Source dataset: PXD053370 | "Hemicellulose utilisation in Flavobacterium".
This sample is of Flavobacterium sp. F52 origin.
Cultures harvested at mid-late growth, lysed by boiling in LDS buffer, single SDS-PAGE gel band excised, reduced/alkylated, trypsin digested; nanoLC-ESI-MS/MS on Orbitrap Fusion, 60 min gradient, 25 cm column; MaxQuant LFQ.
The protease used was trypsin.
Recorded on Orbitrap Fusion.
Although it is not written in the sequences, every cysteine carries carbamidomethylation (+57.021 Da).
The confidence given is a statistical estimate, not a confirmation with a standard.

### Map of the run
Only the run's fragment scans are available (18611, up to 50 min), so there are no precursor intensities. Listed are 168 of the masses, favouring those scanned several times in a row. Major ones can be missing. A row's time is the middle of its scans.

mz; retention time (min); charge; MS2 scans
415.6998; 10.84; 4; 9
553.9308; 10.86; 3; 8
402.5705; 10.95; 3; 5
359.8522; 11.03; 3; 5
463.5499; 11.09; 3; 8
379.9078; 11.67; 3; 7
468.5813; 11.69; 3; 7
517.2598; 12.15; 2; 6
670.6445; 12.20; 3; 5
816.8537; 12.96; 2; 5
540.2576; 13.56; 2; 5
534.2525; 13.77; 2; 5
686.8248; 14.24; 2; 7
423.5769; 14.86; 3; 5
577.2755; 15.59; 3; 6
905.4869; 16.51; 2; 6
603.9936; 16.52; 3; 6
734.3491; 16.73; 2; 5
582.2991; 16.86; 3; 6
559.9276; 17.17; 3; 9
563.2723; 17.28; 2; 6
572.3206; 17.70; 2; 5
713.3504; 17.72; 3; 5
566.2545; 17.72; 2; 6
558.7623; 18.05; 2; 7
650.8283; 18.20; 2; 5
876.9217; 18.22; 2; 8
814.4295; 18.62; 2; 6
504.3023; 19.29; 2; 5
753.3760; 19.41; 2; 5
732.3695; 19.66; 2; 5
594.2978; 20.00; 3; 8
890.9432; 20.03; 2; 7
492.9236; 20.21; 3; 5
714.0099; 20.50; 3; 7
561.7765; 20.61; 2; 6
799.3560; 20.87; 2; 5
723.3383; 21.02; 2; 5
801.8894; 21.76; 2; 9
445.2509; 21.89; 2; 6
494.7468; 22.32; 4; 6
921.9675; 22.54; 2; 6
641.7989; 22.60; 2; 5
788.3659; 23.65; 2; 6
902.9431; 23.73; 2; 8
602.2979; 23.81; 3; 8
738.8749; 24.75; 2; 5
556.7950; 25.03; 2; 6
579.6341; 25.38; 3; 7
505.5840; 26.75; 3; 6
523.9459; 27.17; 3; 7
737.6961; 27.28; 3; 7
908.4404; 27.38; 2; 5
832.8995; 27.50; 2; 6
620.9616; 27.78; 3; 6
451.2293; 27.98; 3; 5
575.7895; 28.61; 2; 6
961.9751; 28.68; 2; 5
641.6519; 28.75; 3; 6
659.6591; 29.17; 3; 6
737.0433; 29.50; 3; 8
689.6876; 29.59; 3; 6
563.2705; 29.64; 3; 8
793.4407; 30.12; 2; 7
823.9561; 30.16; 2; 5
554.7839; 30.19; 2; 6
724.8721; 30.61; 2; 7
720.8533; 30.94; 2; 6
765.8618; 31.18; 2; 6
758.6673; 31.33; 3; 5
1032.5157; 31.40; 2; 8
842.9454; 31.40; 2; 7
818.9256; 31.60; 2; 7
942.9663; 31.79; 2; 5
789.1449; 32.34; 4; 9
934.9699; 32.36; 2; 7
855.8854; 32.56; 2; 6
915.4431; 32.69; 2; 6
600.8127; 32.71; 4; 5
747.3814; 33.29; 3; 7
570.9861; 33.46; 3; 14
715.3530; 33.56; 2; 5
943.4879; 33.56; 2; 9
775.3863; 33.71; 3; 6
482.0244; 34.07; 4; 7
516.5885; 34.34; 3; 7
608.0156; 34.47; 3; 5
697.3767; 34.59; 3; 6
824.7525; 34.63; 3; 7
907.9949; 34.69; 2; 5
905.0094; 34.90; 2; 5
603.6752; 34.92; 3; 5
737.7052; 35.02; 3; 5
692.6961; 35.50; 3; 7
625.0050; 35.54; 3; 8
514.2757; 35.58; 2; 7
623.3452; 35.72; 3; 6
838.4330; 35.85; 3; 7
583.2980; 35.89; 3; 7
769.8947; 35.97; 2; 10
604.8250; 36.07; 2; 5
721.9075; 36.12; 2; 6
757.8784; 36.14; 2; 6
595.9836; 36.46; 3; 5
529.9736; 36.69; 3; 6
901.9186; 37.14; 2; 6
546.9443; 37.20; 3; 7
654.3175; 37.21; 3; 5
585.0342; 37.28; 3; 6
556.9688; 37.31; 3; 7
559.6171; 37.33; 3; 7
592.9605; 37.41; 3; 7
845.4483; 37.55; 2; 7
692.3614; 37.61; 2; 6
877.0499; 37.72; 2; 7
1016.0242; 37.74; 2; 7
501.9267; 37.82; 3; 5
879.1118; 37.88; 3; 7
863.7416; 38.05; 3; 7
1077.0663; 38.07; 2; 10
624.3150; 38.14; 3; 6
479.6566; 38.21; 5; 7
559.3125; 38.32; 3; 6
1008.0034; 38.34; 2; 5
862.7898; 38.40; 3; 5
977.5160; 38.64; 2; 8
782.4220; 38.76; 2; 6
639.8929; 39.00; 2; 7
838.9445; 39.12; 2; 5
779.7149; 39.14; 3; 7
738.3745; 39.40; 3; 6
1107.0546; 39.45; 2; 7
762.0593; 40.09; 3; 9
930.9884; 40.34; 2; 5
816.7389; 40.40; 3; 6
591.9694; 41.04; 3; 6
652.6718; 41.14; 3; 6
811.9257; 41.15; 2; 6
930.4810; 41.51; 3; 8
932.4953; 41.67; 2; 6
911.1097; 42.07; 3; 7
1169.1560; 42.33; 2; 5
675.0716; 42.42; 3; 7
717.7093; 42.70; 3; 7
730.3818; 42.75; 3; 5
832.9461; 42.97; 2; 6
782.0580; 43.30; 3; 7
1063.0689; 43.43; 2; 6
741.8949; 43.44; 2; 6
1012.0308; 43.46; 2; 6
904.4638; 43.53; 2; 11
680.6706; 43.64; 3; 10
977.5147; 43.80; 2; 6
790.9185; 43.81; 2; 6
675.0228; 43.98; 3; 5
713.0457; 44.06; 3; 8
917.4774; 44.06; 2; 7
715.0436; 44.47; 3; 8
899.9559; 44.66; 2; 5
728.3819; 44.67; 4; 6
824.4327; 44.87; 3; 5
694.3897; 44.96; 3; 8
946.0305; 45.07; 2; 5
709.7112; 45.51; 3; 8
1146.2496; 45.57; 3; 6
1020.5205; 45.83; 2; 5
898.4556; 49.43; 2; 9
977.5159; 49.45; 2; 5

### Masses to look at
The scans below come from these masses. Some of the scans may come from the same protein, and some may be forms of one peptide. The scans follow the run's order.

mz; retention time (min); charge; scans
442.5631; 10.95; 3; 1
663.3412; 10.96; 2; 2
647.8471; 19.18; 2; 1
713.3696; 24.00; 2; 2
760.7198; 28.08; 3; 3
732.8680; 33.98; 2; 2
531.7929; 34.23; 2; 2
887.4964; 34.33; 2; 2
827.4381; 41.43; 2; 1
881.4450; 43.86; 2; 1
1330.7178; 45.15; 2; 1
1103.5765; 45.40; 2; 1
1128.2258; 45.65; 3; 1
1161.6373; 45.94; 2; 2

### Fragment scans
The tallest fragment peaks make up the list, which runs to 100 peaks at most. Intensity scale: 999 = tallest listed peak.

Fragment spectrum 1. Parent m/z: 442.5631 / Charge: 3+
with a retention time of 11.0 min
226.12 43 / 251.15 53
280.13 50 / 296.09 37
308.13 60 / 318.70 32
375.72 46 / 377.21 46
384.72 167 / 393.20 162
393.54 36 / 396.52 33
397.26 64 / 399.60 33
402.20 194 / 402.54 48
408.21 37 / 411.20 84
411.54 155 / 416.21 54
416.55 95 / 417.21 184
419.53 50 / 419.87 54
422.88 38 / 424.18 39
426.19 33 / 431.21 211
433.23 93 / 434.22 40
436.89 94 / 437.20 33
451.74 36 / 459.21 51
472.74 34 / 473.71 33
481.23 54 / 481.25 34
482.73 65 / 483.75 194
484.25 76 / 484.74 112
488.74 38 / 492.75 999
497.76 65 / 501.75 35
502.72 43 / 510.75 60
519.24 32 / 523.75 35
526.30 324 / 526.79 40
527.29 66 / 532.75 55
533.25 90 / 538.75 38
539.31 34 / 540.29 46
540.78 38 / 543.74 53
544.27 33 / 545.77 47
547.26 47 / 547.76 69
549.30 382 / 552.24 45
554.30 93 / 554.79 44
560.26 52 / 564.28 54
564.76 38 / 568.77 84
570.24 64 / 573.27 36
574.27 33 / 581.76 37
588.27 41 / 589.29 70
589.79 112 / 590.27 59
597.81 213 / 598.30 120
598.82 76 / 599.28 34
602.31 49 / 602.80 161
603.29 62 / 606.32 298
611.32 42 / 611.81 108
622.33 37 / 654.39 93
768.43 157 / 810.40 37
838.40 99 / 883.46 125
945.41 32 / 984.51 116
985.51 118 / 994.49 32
Identified fragments:
| m/z | ion |
|---|---|
| 397.26 | y_3 |
| 526.30 | y_4 |
| 654.39 | y_5 |
| 768.43 | y_6 |
| 384.72 | y_6^2+ |
| 883.46 | y_7 |
| 984.51 | y_8 |
| 492.75 | y_8^2+ |
| 549.30 | y_9^2+ |
| 606.32 | y_10^2+ |
| 318.70 | y_5-H2O^2+ |
| 375.72 | y_6-H2O^2+ |
| 433.23 | y_7-H2O^2+ |
| 483.75 | y_8-H2O^2+ |
| 484.25 | y_8-NH3^2+ |
| 540.29 | y_9-H2O^2+ |
| 540.78 | y_9-NH3^2+ |
| 597.81 | y_10-NH3^2+ |
| 426.19 | b_4-NH3 |
| 436.89 | precursor-NH3^3+ |
| 985.51 | y_8 M+1 |
Proposed peptides:
  NNITDNKEHLK, confident, 99%

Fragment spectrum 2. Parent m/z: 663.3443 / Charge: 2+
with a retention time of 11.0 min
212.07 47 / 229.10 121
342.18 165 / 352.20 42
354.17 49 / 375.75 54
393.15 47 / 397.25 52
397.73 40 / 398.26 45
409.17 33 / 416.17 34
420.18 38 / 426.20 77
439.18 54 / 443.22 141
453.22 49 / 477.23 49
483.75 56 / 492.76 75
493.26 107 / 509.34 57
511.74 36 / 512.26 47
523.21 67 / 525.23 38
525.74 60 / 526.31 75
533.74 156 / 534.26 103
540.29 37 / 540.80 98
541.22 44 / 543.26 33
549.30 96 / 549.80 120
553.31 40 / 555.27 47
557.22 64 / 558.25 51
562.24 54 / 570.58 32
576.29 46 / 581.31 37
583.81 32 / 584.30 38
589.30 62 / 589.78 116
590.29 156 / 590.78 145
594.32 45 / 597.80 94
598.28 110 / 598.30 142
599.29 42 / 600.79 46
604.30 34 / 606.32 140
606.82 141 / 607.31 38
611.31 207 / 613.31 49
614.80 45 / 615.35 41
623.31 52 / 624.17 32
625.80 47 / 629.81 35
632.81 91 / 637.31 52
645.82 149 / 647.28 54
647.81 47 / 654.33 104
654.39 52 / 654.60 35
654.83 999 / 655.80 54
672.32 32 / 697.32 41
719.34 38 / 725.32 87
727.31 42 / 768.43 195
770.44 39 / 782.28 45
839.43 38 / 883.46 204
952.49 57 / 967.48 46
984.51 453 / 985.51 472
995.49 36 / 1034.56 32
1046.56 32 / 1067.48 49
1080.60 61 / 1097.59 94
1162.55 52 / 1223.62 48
The same neutral mass as scan 1, in a different charge state and at about the same time. Shared peaks include that scan's y_3, y_5, y_6, y_7, y_8, y_8^2+, y_9^2+ and y_10^2+.
Identified fragments:
| m/z | ion |
|---|---|
| 397.25 | y_3 |
| 654.39 | y_5 |
| 768.43 | y_6 |
| 883.46 | y_7 |
| 984.51 | y_8 |
| 492.76 | y_8^2+ |
| 1097.59 | y_9 |
| 549.30 | y_9^2+ |
| 606.32 | y_10^2+ |
| 229.10 | b_2 |
| 342.18 | b_3 |
| 443.22 | b_4 |
| 558.25 | b_5 |
| 533.74 | b_9^2+ |
| 590.29 | b_10^2+ |
| 967.48 | y_8-NH3 |
| 483.75 | y_8-H2O^2+ |
| 540.29 | y_9-H2O^2+ |
| 597.80 | y_10-NH3^2+ |
| 212.07 | b_2-NH3 |
| 426.20 | b_4-NH3 |
| 541.22 | b_5-NH3 |
| 525.23 | b_9-NH3^2+ |
| 1162.55 | b_10-NH3 |
| 654.33 | precursor-H2O^2+ |
| 654.83 | precursor-NH3^2+ |
| 549.80 | y_9^2+ M+1 |
| 606.82 | y_10^2+ M+1 |
| 985.51 | y_8 M+1 |
Proposed peptides:
  NNITDNKEHLK, confident, 99%

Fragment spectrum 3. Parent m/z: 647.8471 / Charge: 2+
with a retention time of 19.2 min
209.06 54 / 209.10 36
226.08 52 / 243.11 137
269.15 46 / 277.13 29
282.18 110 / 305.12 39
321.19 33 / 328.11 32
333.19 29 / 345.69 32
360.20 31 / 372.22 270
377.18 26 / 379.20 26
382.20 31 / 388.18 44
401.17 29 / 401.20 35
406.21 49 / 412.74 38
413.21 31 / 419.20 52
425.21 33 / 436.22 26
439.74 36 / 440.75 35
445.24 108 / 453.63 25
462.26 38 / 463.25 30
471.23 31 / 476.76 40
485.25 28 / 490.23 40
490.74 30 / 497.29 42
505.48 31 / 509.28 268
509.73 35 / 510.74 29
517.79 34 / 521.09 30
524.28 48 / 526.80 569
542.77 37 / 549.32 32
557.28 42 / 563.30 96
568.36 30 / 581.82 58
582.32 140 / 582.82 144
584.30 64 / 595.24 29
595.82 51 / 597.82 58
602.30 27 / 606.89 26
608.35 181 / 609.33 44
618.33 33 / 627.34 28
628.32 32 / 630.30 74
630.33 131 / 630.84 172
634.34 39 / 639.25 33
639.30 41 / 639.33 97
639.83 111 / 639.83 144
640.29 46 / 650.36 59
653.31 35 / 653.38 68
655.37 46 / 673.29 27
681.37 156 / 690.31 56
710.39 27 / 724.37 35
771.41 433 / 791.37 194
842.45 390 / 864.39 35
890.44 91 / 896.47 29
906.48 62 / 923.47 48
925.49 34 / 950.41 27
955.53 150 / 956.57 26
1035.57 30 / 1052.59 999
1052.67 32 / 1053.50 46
Identified fragments:
| m/z | ion |
|---|---|
| 372.22 | y_4 |
| 509.28 | y_5 |
| 608.35 | y_6 |
| 771.41 | y_7 |
| 842.45 | y_8 |
| 955.53 | y_9 |
| 1052.59 | y_10 |
| 526.80 | y_10^2+ |
| 243.11 | b_2 |
| 524.28 | b_5 |
| 923.47 | b_8 |
| 413.21 | y_8-NH3^2+ |
| 1035.57 | y_10-NH3 |
| 582.32 | y_11-NH3^2+ |
| 226.08 | b_2-NH3 |
| 436.22 | b_4-NH3 |
| 639.33 | precursor-NH3^2+ |
| 445.24 | int(PLAY) |
| 471.23 | int(AYVH) |
| 681.37 | int(PLAYVH) |
| 582.82 | y_11-NH3^2+ M+1 |
| 639.83 | precursor-NH3^2+ M+1 |
Proposed peptides:
  NQPLAYVHPGAK, confident, 99%

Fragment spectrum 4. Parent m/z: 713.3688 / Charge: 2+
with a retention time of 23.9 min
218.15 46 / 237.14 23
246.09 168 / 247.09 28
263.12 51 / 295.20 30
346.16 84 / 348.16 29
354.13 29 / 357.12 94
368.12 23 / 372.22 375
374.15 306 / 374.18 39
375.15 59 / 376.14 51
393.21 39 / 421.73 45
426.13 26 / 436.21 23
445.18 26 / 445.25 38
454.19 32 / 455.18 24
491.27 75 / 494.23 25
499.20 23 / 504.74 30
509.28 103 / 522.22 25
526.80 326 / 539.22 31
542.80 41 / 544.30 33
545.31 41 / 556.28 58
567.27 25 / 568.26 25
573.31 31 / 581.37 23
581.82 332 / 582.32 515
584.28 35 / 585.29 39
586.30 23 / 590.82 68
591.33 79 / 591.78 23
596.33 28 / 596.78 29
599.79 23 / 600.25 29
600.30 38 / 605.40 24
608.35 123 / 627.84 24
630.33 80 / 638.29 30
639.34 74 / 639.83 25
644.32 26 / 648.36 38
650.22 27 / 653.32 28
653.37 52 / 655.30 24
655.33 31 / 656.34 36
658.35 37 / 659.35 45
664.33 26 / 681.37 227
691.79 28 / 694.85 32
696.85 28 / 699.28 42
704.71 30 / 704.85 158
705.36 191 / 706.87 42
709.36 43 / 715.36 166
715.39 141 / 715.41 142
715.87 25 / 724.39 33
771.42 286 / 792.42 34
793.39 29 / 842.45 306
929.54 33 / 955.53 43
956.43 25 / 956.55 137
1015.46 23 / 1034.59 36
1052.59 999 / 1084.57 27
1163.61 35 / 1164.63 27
Compared with scan 3, this peptide measures about 131.04 Da heavier. Shared peaks include scan 3's y_4, y_5, y_6, y_7, y_8, y_9, y_10 and y_10^2+. Moved by the same mass: that scan's b_2 to 374.15 (b_3 here), b_5 to 655.33 (b_6 here).
Identified fragments:
| m/z | ion |
|---|---|
| 218.15 | y_2 |
| 372.22 | y_4 |
| 509.28 | y_5 |
| 608.35 | y_6 |
| 771.42 | y_7 |
| 842.45 | y_8 |
| 421.73 | y_8^2+ |
| 955.53 | y_9 |
| 1052.59 | y_10 |
| 526.80 | y_10^2+ |
| 590.82 | y_11^2+ |
| 246.09 | b_2 |
| 374.15 | b_3 |
| 584.28 | b_5 |
| 655.33 | b_6 |
| 591.33 | y_6-NH3 |
| 1163.61 | y_11-NH3 |
| 582.32 | y_11-NH3^2+ |
| 639.34 | y_12-NH3^2+ |
| 357.12 | b_3-NH3 |
| 567.27 | b_5-NH3 |
| 638.29 | b_6-NH3 |
| 346.16 | a_3 |
| 704.85 | precursor-NH3^2+ |
| 237.14 | int(VH) |
| 445.25 | int(PLAY) |
| 681.37 | int(PLAYVH) |
| 705.36 | precursor-NH3^2+ M+1 |
Proposed peptides:
  MNQPLAYVHPGAK, confident, 99%

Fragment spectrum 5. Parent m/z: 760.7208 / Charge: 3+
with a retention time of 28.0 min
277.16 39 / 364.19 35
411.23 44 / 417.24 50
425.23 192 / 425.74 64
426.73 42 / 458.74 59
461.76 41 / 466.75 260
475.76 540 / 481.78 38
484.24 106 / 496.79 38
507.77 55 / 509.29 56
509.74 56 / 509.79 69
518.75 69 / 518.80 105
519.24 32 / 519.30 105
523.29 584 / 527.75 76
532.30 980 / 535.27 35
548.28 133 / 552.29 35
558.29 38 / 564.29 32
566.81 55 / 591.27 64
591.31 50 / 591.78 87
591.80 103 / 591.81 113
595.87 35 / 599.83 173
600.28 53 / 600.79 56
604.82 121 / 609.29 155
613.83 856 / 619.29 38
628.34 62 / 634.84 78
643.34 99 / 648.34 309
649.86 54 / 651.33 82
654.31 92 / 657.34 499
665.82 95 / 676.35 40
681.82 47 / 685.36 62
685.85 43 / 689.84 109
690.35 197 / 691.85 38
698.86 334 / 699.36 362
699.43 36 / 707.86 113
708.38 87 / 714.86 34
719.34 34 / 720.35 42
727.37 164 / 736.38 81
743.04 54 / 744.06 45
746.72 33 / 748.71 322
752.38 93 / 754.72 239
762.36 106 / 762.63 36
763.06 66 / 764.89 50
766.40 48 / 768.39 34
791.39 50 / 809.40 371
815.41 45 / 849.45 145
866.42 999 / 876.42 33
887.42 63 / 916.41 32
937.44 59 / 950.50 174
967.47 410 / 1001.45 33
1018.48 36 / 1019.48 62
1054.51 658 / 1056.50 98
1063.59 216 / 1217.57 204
Identified fragments:
| m/z | ion |
|---|---|
| 651.33 | y_5 |
| 752.38 | y_6 |
| 809.40 | y_7 |
| 866.42 | y_8 |
| 967.47 | y_9 |
| 484.24 | y_9^2+ |
| 1054.51 | y_10 |
| 527.75 | y_10^2+ |
| 1217.57 | y_11 |
| 609.29 | y_11^2+ |
| 665.82 | y_12^2+ |
| 849.45 | b_7 |
| 425.23 | b_7^2+ |
| 950.50 | b_8 |
| 475.76 | b_8^2+ |
| 1063.59 | b_9 |
| 532.30 | b_9^2+ |
| 613.83 | b_10^2+ |
| 657.34 | b_11^2+ |
| 707.86 | b_12^2+ |
| 736.38 | b_13^2+ |
| 764.89 | b_14^2+ |
| 815.41 | b_15^2+ |
| 937.44 | b_17^2+ |
| 791.39 | y_7-H2O |
| 518.75 | y_10-H2O^2+ |
| 519.24 | y_10-NH3^2+ |
| 600.28 | y_11-H2O^2+ |
| 466.75 | b_8-H2O^2+ |
| 523.29 | b_9-H2O^2+ |
| 604.82 | b_10-H2O^2+ |
| 648.34 | b_11-H2O^2+ |
| 698.86 | b_12-H2O^2+ |
| 727.37 | b_13-H2O^2+ |
| 754.72 | precursor-H2O^3+ |
| 600.79 | y_11-H2O^2+ M+1 |
| 699.36 | b_12-H2O^2+ M+1 |
Proposed peptides:
  KLHEQNVTLYSTGGTEDFIK, confident, 99%

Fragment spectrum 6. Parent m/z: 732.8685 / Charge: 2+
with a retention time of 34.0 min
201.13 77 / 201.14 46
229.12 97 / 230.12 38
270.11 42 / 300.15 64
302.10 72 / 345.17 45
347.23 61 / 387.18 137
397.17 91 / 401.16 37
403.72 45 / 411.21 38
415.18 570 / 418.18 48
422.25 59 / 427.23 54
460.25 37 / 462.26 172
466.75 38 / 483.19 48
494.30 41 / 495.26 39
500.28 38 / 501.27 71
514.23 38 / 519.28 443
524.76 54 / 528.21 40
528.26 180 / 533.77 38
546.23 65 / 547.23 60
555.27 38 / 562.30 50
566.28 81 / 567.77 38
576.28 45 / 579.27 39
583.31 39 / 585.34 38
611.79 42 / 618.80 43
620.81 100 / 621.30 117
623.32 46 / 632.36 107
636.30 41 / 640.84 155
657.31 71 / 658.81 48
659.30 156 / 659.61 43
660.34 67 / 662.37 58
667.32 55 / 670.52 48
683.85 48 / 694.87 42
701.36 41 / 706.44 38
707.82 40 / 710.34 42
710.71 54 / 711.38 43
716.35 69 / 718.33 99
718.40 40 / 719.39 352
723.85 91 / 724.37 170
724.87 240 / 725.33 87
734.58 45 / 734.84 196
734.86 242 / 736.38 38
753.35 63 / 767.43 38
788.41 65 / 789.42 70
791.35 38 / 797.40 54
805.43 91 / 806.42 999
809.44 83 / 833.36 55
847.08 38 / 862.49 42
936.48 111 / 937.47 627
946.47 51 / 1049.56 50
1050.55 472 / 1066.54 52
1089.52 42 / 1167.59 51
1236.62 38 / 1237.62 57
Identified fragments:
| m/z | ion |
|---|---|
| 347.23 | y_3 |
| 462.26 | y_4 |
| 519.28 | y_5 |
| 632.36 | y_6 |
| 719.39 | y_7 |
| 806.42 | y_8 |
| 403.72 | y_8^2+ |
| 937.47 | y_9 |
| 1050.55 | y_10 |
| 1236.62 | y_12 |
| 229.12 | b_2 |
| 415.18 | b_4 |
| 528.26 | b_5 |
| 659.30 | b_6 |
| 833.36 | b_8 |
| 946.47 | b_9 |
| 501.27 | y_5-H2O |
| 788.41 | y_8-H2O |
| 667.32 | y_13-H2O^2+ |
| 397.17 | b_4-H2O |
| 201.13 | a_2 |
| 387.18 | a_4 |
| 723.85 | precursor-H2O^2+ |
| 300.15 | int(GEL) |
| 345.17 | int(SSLG) |
| 1237.62 | y_12 M+1 |
Proposed peptides:
  IDGELMSSLGN[Deamidated]SIK, confident, 98%

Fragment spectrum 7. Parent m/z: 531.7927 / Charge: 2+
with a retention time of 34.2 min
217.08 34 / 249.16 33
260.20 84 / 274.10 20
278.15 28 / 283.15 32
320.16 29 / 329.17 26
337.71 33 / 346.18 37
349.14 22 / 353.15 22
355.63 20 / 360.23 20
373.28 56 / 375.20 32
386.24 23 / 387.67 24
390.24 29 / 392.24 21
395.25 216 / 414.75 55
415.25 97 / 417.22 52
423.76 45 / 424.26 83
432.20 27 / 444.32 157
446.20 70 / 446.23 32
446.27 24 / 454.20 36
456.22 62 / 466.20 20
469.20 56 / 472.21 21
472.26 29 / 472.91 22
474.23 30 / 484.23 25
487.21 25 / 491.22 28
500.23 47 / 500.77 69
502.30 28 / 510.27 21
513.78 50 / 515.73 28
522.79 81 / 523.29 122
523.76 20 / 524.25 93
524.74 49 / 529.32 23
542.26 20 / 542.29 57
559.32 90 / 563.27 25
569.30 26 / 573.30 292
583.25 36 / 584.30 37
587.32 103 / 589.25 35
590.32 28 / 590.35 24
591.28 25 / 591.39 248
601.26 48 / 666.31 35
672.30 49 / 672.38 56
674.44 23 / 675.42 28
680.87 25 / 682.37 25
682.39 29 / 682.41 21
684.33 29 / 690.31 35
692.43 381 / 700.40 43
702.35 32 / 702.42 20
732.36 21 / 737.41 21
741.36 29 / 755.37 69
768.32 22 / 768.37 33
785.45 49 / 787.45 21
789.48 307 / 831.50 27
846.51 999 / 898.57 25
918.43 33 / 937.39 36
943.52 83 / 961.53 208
Identified fragments:
| m/z | ion |
|---|---|
| 260.20 | y_2 |
| 373.28 | y_3 |
| 444.32 | y_4 |
| 591.39 | y_5 |
| 692.43 | y_6 |
| 789.48 | y_7 |
| 395.25 | y_7^2+ |
| 846.51 | y_8 |
| 423.76 | y_8^2+ |
| 961.53 | y_9 |
| 217.08 | b_2 |
| 274.10 | b_3 |
| 472.21 | b_5 |
| 690.31 | b_7 |
| 337.71 | y_6-H2O^2+ |
| 386.24 | y_7-H2O^2+ |
| 414.75 | y_8-H2O^2+ |
| 943.52 | y_9-H2O |
| 472.26 | y_9-H2O^2+ |
| 353.15 | b_4-H2O |
| 601.26 | b_6-H2O |
| 672.30 | b_7-H2O |
| 522.79 | precursor-H2O^2+ |
| 523.29 | precursor-NH3^2+ |
| 320.16 | int(TFA) |
Proposed peptides:
  TDGPTFAILK, confident, 99%

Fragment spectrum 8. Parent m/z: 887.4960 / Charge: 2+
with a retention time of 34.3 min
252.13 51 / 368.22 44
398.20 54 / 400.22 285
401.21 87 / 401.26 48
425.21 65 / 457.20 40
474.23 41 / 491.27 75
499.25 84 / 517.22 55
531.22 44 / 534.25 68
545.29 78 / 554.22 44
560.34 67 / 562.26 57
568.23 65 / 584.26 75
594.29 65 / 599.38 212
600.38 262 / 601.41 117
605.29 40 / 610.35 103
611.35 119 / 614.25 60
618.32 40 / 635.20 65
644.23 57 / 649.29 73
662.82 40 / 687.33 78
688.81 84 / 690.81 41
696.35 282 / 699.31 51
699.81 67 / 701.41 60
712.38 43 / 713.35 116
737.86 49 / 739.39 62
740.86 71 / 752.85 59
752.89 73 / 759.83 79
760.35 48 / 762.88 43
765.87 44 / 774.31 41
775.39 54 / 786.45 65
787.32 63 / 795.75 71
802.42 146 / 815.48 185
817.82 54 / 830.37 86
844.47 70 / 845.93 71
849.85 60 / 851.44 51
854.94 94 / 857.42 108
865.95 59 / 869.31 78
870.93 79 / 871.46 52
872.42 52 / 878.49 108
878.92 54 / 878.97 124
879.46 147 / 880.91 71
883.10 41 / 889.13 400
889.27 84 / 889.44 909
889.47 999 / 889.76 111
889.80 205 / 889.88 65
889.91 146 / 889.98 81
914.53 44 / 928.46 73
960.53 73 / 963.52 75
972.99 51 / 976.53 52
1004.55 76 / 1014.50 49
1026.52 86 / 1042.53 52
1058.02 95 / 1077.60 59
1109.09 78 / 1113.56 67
Identified fragments:
| m/z | ion |
|---|---|
| 815.48 | y_8 |
| 914.53 | y_9 |
| 1077.60 | y_10 |
| 400.22 | b_4 |
| 610.35 | b_6 |
| 878.49 | precursor-H2O^2+ |
Proposed peptides:
  AAKEPLSYVGINSVGLR, probable, 90%

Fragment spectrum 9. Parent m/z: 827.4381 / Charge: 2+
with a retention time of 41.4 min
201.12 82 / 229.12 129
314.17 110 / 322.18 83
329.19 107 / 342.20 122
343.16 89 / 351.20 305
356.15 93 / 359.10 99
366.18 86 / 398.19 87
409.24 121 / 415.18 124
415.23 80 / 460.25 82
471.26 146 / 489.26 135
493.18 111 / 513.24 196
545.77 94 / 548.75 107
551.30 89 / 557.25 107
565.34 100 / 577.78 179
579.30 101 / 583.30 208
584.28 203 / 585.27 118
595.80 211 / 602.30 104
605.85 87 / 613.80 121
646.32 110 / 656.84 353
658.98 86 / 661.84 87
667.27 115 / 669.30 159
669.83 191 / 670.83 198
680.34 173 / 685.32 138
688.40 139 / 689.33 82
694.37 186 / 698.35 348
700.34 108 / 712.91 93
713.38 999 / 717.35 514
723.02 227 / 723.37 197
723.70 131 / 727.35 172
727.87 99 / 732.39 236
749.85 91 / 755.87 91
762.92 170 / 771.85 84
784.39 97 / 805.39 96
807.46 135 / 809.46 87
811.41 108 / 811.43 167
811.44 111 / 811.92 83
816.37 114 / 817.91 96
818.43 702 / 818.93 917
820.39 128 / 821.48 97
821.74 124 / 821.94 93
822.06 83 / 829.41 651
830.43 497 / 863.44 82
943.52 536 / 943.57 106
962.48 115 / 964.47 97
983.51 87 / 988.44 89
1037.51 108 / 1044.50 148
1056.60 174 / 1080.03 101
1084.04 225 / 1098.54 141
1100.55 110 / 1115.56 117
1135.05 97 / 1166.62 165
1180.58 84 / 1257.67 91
Identified fragments:
| m/z | ion |
|---|---|
| 351.20 | y_3 |
| 565.34 | y_5 |
| 694.37 | y_6 |
| 807.46 | y_7 |
| 1037.51 | y_9 |
| 583.30 | y_10^2+ |
| 656.84 | y_11^2+ |
| 713.38 | y_12^2+ |
| 762.92 | y_13^2+ |
| 229.12 | b_2 |
| 342.20 | b_3 |
| 489.26 | b_4 |
| 732.39 | b_6 |
| 595.80 | b_10^2+ |
| 471.26 | b_4-H2O |
| 829.41 | b_7-H2O |
| 717.35 | b_12-NH3^2+ |
| 201.12 | a_2 |
| 818.43 | precursor-H2O^2+ |
| 818.93 | precursor-NH3^2+ |
Proposed peptides:
  EVIFKDDLETIFGK, confident, 99%

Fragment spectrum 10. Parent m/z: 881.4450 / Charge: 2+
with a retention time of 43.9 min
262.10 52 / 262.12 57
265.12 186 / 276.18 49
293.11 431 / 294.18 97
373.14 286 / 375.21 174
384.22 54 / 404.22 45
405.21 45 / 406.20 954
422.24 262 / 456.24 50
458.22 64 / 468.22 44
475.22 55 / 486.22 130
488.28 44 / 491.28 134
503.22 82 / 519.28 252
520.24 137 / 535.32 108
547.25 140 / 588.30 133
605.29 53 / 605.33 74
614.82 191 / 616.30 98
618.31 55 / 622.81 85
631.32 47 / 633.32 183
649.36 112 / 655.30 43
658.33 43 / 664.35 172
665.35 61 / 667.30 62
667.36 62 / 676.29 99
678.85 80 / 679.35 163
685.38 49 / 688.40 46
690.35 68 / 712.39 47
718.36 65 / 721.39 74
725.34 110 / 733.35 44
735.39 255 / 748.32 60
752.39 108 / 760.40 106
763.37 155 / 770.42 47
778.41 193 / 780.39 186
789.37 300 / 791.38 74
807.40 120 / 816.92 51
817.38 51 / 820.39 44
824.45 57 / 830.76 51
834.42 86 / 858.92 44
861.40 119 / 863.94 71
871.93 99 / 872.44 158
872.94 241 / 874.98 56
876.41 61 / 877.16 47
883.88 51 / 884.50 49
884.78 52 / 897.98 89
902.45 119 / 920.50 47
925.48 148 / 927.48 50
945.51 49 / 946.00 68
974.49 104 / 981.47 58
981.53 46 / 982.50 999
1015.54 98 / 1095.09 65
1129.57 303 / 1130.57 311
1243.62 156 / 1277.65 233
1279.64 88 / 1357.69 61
Identified fragments:
| m/z | ion |
|---|---|
| 294.18 | y_2 |
| 422.24 | y_3 |
| 535.32 | y_4 |
| 649.36 | y_5 |
| 778.41 | y_6 |
| 925.48 | y_7 |
| 982.50 | y_8 |
| 1129.57 | y_9 |
| 1243.62 | y_10 |
| 678.85 | y_11^2+ |
| 735.39 | y_12^2+ |
| 293.11 | b_2 |
| 406.20 | b_3 |
| 519.28 | b_4 |
| 633.32 | b_5 |
| 780.39 | b_6 |
| 405.21 | y_3-NH3 |
| 760.40 | y_6-H2O |
| 616.30 | b_5-NH3 |
| 763.37 | b_6-NH3 |
| 820.39 | b_7-NH3 |
| 265.12 | a_2 |
| 491.28 | a_4 |
| 605.33 | a_5 |
| 872.44 | precursor-H2O^2+ |
| 872.94 | precursor-NH3^2+ |
| 488.28 | int(LLNF) |
| 1130.57 | y_9 M+1 |
Proposed peptides:
  YELLNFGFENIQFK, confident, 99%

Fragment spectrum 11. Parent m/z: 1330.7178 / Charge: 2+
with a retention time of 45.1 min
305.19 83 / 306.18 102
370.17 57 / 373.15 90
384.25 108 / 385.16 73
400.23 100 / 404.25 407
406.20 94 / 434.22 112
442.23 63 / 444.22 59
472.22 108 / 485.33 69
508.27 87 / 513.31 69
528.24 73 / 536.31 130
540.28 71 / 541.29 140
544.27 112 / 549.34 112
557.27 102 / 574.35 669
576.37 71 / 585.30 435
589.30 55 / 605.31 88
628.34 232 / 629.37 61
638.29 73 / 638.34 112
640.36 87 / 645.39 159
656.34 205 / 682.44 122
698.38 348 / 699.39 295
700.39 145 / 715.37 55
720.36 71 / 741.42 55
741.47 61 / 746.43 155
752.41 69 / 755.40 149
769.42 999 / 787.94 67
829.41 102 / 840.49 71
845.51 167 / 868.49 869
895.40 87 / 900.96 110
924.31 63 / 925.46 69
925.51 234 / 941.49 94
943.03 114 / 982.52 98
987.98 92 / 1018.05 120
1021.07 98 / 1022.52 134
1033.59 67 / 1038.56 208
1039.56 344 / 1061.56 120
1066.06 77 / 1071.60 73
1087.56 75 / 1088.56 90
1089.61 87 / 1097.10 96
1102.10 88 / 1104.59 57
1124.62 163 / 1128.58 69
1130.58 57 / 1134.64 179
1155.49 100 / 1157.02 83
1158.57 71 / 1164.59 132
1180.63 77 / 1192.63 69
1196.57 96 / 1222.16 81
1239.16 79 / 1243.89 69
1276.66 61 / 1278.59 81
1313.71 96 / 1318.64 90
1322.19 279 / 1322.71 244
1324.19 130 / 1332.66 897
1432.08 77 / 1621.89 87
Identified fragments:
| m/z | ion |
|---|---|
| 305.19 | y_3 |
| 404.25 | y_4 |
| 574.35 | y_6 |
| 645.39 | y_7 |
| 746.43 | y_8 |
| 845.51 | y_9 |
| 1033.59 | y_11 |
| 1134.64 | y_12 |
| 1621.89 | y_16 |
| 1038.56 | y_21^2+ |
| 585.30 | b_5 |
| 698.38 | b_6 |
| 769.42 | b_7 |
| 868.49 | b_8 |
| 925.51 | b_9 |
| 1039.56 | b_10 |
| 1022.52 | b_10-NH3 |
| 840.49 | a_8 |
| 1322.19 | precursor-NH3^2+ |
| 373.15 | int(GEW) |
| 472.22 | int(GEWV) |
| 589.30 | int(PYNLT) |
Proposed peptides:
  IGEWVLAVGNPYNLTSTVTAGIVSAK, confident, 99%

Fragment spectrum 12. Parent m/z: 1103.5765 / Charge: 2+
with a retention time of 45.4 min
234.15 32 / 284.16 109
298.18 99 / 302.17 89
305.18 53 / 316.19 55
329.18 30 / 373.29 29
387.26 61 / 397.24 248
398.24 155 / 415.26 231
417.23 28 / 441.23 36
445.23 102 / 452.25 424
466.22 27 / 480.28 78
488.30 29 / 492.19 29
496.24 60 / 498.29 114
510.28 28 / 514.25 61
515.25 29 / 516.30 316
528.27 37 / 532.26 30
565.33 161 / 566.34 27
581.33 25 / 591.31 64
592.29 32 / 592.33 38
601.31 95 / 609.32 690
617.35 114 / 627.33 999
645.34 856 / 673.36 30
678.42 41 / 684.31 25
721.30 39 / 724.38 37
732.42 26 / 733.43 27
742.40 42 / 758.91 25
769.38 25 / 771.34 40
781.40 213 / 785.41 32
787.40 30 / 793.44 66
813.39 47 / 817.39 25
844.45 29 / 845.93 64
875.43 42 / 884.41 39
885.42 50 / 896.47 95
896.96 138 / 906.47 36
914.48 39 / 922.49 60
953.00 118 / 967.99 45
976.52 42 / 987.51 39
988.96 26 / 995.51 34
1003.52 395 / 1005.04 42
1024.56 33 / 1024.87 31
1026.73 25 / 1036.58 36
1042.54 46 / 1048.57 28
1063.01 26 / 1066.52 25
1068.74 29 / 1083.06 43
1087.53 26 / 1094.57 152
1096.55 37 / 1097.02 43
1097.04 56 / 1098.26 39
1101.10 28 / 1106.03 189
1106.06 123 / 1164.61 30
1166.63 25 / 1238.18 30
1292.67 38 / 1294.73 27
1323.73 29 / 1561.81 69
Identified fragments:
| m/z | ion |
|---|---|
| 305.18 | y_3 |
| 452.25 | y_4 |
| 565.33 | y_5 |
| 678.42 | y_6 |
| 793.44 | y_7 |
| 922.49 | y_8 |
| 1164.61 | y_10 |
| 1292.67 | y_11 |
| 1561.81 | y_14 |
| 781.40 | y_14^2+ |
| 845.93 | y_15^2+ |
| 896.47 | y_16^2+ |
| 953.00 | y_17^2+ |
| 1003.52 | y_18^2+ |
| 302.17 | b_3 |
| 415.26 | b_4 |
| 516.30 | b_5 |
| 645.34 | b_6 |
| 742.40 | b_7 |
| 914.48 | b_9 |
| 1042.54 | b_10 |
| 673.36 | y_12-H2O^2+ |
| 284.16 | b_3-H2O |
| 397.24 | b_4-H2O |
| 498.29 | b_5-H2O |
| 627.33 | b_6-H2O |
| 724.38 | b_7-H2O |
| 387.26 | a_4 |
| 488.30 | a_5 |
| 617.35 | a_6 |
| 1094.57 | precursor-H2O^2+ |
| 298.18 | int(TIT-H2O) |
| 316.19 | int(TIT) |
| 441.23 | int(ITEP) |
Proposed peptides:
  TVTITEPTAQEIEDLIFASK, confident, 99%

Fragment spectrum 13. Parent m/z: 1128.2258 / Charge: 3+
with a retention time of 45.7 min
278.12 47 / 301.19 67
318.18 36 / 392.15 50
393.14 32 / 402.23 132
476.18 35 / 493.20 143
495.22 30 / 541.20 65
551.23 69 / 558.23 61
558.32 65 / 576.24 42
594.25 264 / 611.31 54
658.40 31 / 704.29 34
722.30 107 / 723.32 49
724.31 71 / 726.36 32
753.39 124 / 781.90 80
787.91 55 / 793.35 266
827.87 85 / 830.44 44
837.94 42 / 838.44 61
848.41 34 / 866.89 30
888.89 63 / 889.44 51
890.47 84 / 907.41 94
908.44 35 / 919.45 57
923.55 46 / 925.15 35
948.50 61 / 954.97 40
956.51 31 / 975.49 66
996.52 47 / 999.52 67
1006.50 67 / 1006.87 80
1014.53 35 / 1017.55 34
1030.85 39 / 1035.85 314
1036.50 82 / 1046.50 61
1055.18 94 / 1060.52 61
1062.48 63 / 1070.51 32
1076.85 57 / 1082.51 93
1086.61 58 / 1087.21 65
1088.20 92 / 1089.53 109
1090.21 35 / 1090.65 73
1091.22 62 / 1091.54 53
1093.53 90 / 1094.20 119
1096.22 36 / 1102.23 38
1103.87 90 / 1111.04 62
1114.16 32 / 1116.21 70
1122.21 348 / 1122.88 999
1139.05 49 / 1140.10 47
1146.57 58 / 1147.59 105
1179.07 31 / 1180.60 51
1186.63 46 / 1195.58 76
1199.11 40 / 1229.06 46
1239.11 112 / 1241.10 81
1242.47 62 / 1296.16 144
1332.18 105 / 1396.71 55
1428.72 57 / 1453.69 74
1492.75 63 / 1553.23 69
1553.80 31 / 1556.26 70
Identified fragments:
| m/z | ion |
|---|---|
| 787.91 | y_13^2+ |
| 1082.51 | y_18^2+ |
| 1139.05 | y_19^2+ |
| 1195.58 | y_20^2+ |
| 1239.11 | y_21^2+ |
| 1035.85 | y_27^3+ |
| 1090.21 | y_28^3+ |
| 278.12 | b_2 |
| 392.15 | b_3 |
| 493.20 | b_4 |
| 594.25 | b_5 |
| 722.30 | b_6 |
| 793.35 | b_7 |
| 476.18 | b_4-NH3 |
| 576.24 | b_5-H2O |
| 704.29 | b_6-H2O |
| 1089.53 | b_10-NH3 |
| 1122.21 | precursor-H2O^3+ |
Proposed peptides:
  NYNTTQALSIIEAEMEATPERDEILDFIR, probable, 90%

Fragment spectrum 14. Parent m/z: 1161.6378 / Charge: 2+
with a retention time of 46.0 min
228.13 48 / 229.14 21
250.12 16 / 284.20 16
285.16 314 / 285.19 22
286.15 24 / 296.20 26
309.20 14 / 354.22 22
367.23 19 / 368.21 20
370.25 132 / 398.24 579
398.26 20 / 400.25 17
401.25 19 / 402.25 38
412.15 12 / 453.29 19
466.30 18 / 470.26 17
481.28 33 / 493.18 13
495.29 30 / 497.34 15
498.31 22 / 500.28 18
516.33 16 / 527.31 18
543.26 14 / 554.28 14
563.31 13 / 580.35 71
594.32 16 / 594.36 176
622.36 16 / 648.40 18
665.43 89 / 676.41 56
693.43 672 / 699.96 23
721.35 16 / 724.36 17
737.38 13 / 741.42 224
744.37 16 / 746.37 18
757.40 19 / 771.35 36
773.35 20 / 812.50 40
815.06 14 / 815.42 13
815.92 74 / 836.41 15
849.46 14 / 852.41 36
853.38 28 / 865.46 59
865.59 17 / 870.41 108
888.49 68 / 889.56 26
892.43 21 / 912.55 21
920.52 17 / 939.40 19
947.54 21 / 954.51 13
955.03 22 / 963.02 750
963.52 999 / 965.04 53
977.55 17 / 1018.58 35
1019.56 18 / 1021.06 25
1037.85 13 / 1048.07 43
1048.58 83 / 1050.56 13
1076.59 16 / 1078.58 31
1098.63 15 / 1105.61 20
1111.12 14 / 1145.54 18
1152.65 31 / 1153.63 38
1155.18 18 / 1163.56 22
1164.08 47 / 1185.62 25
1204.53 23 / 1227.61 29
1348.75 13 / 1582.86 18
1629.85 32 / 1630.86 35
Identified fragments:
| m/z | ion |
|---|---|
| 402.25 | y_4 |
| 741.42 | y_7 |
| 888.49 | y_8 |
| 1076.59 | y_10 |
| 1629.85 | y_15 |
| 815.42 | y_15^2+ |
| 963.02 | y_18^2+ |
| 1019.56 | y_19^2+ |
| 1048.07 | y_20^2+ |
| 228.13 | b_2 |
| 285.16 | b_3 |
| 398.24 | b_4 |
| 495.29 | b_5 |
| 594.36 | b_6 |
| 693.43 | b_7 |
| 889.56 | b_9 |
| 1018.58 | b_10 |
| 498.31 | y_5-NH3 |
| 954.51 | y_18-NH3^2+ |
| 676.41 | b_7-NH3 |
| 370.25 | a_4 |
| 665.43 | a_7 |
| 1152.65 | precursor-H2O^2+ |
| 284.20 | int(LGI) |
| 296.20 | int(PVV) |
| 554.28 | int(PVEDI) |
| 963.52 | y_18^2+ M+1 |
| 1048.58 | y_20^2+ M+1 |
| 1630.86 | y_15 M+1 |
Proposed peptides:
  NLGIPVVPVEDITSFPEILGGR, confident, 99%

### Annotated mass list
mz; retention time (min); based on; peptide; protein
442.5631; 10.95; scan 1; NNITDNKEHLK; purH
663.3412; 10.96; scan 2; NNITDNKEHLK; purH
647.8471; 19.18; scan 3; NQPLAYVHPGAK; Acyl-[acyl-carrier-protein]--UDP-N-acetylglucosamine O-acyltransferase (A0A1G5FWJ7)
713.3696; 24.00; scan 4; MNQPLAYVHPGAK; Acyl-[acyl-carrier-protein]--UDP-N-acetylglucosamine O-acyltransferase (A0A1G5FWJ7)
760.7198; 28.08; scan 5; KLHEQNVTLYSTGGTEDFIK; purH
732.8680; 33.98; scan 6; IDGELMSSLGN[Deamidated]SIK; GldL (A0A1G5KD82)
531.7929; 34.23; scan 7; TDGPTFAILK; purH
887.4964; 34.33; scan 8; AAKEPLSYVGINSVGLR; Acyl-[acyl-carrier-protein]--UDP-N-acetylglucosamine O-acyltransferase (A0A1G5FWJ7)
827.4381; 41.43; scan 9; EVIFKDDLETIFGK; -
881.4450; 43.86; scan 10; YELLNFGFENIQFK; -
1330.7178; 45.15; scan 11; IGEWVLAVGNPYNLTSTVTAGIVSAK; -
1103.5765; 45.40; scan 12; TVTITEPTAQEIEDLIFASK; purH
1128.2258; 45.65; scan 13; NYNTTQALSIIEAEMEATPERDEILDFIR; Acyl-[acyl-carrier-protein]--UDP-N-acetylglucosamine O-acyltransferase (A0A1G5FWJ7)
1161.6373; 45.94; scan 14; NLGIPVVPVEDITSFPEILGGR; purH

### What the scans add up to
- Scans 1, 2, 5, 7, 12 and 14: 5 peptides of Bifunctional purine biosynthesis protein PurH (purH, A0A444W3M2, Flavobacterium anhuiense). These scans cover residues 26-67, 260-269 and 371-401 of its 508 residues.
- Scans 3, 4, 8 and 13: 4 peptides of Acyl-[acyl-carrier-protein]--UDP-N-acetylglucosamine O-acyltransferase (lpxA_2, A0A1G5FWJ7, Flavobacterium anhuiense). These scans cover residues 1-13, 180-196 and 219-247 of its 261 residues.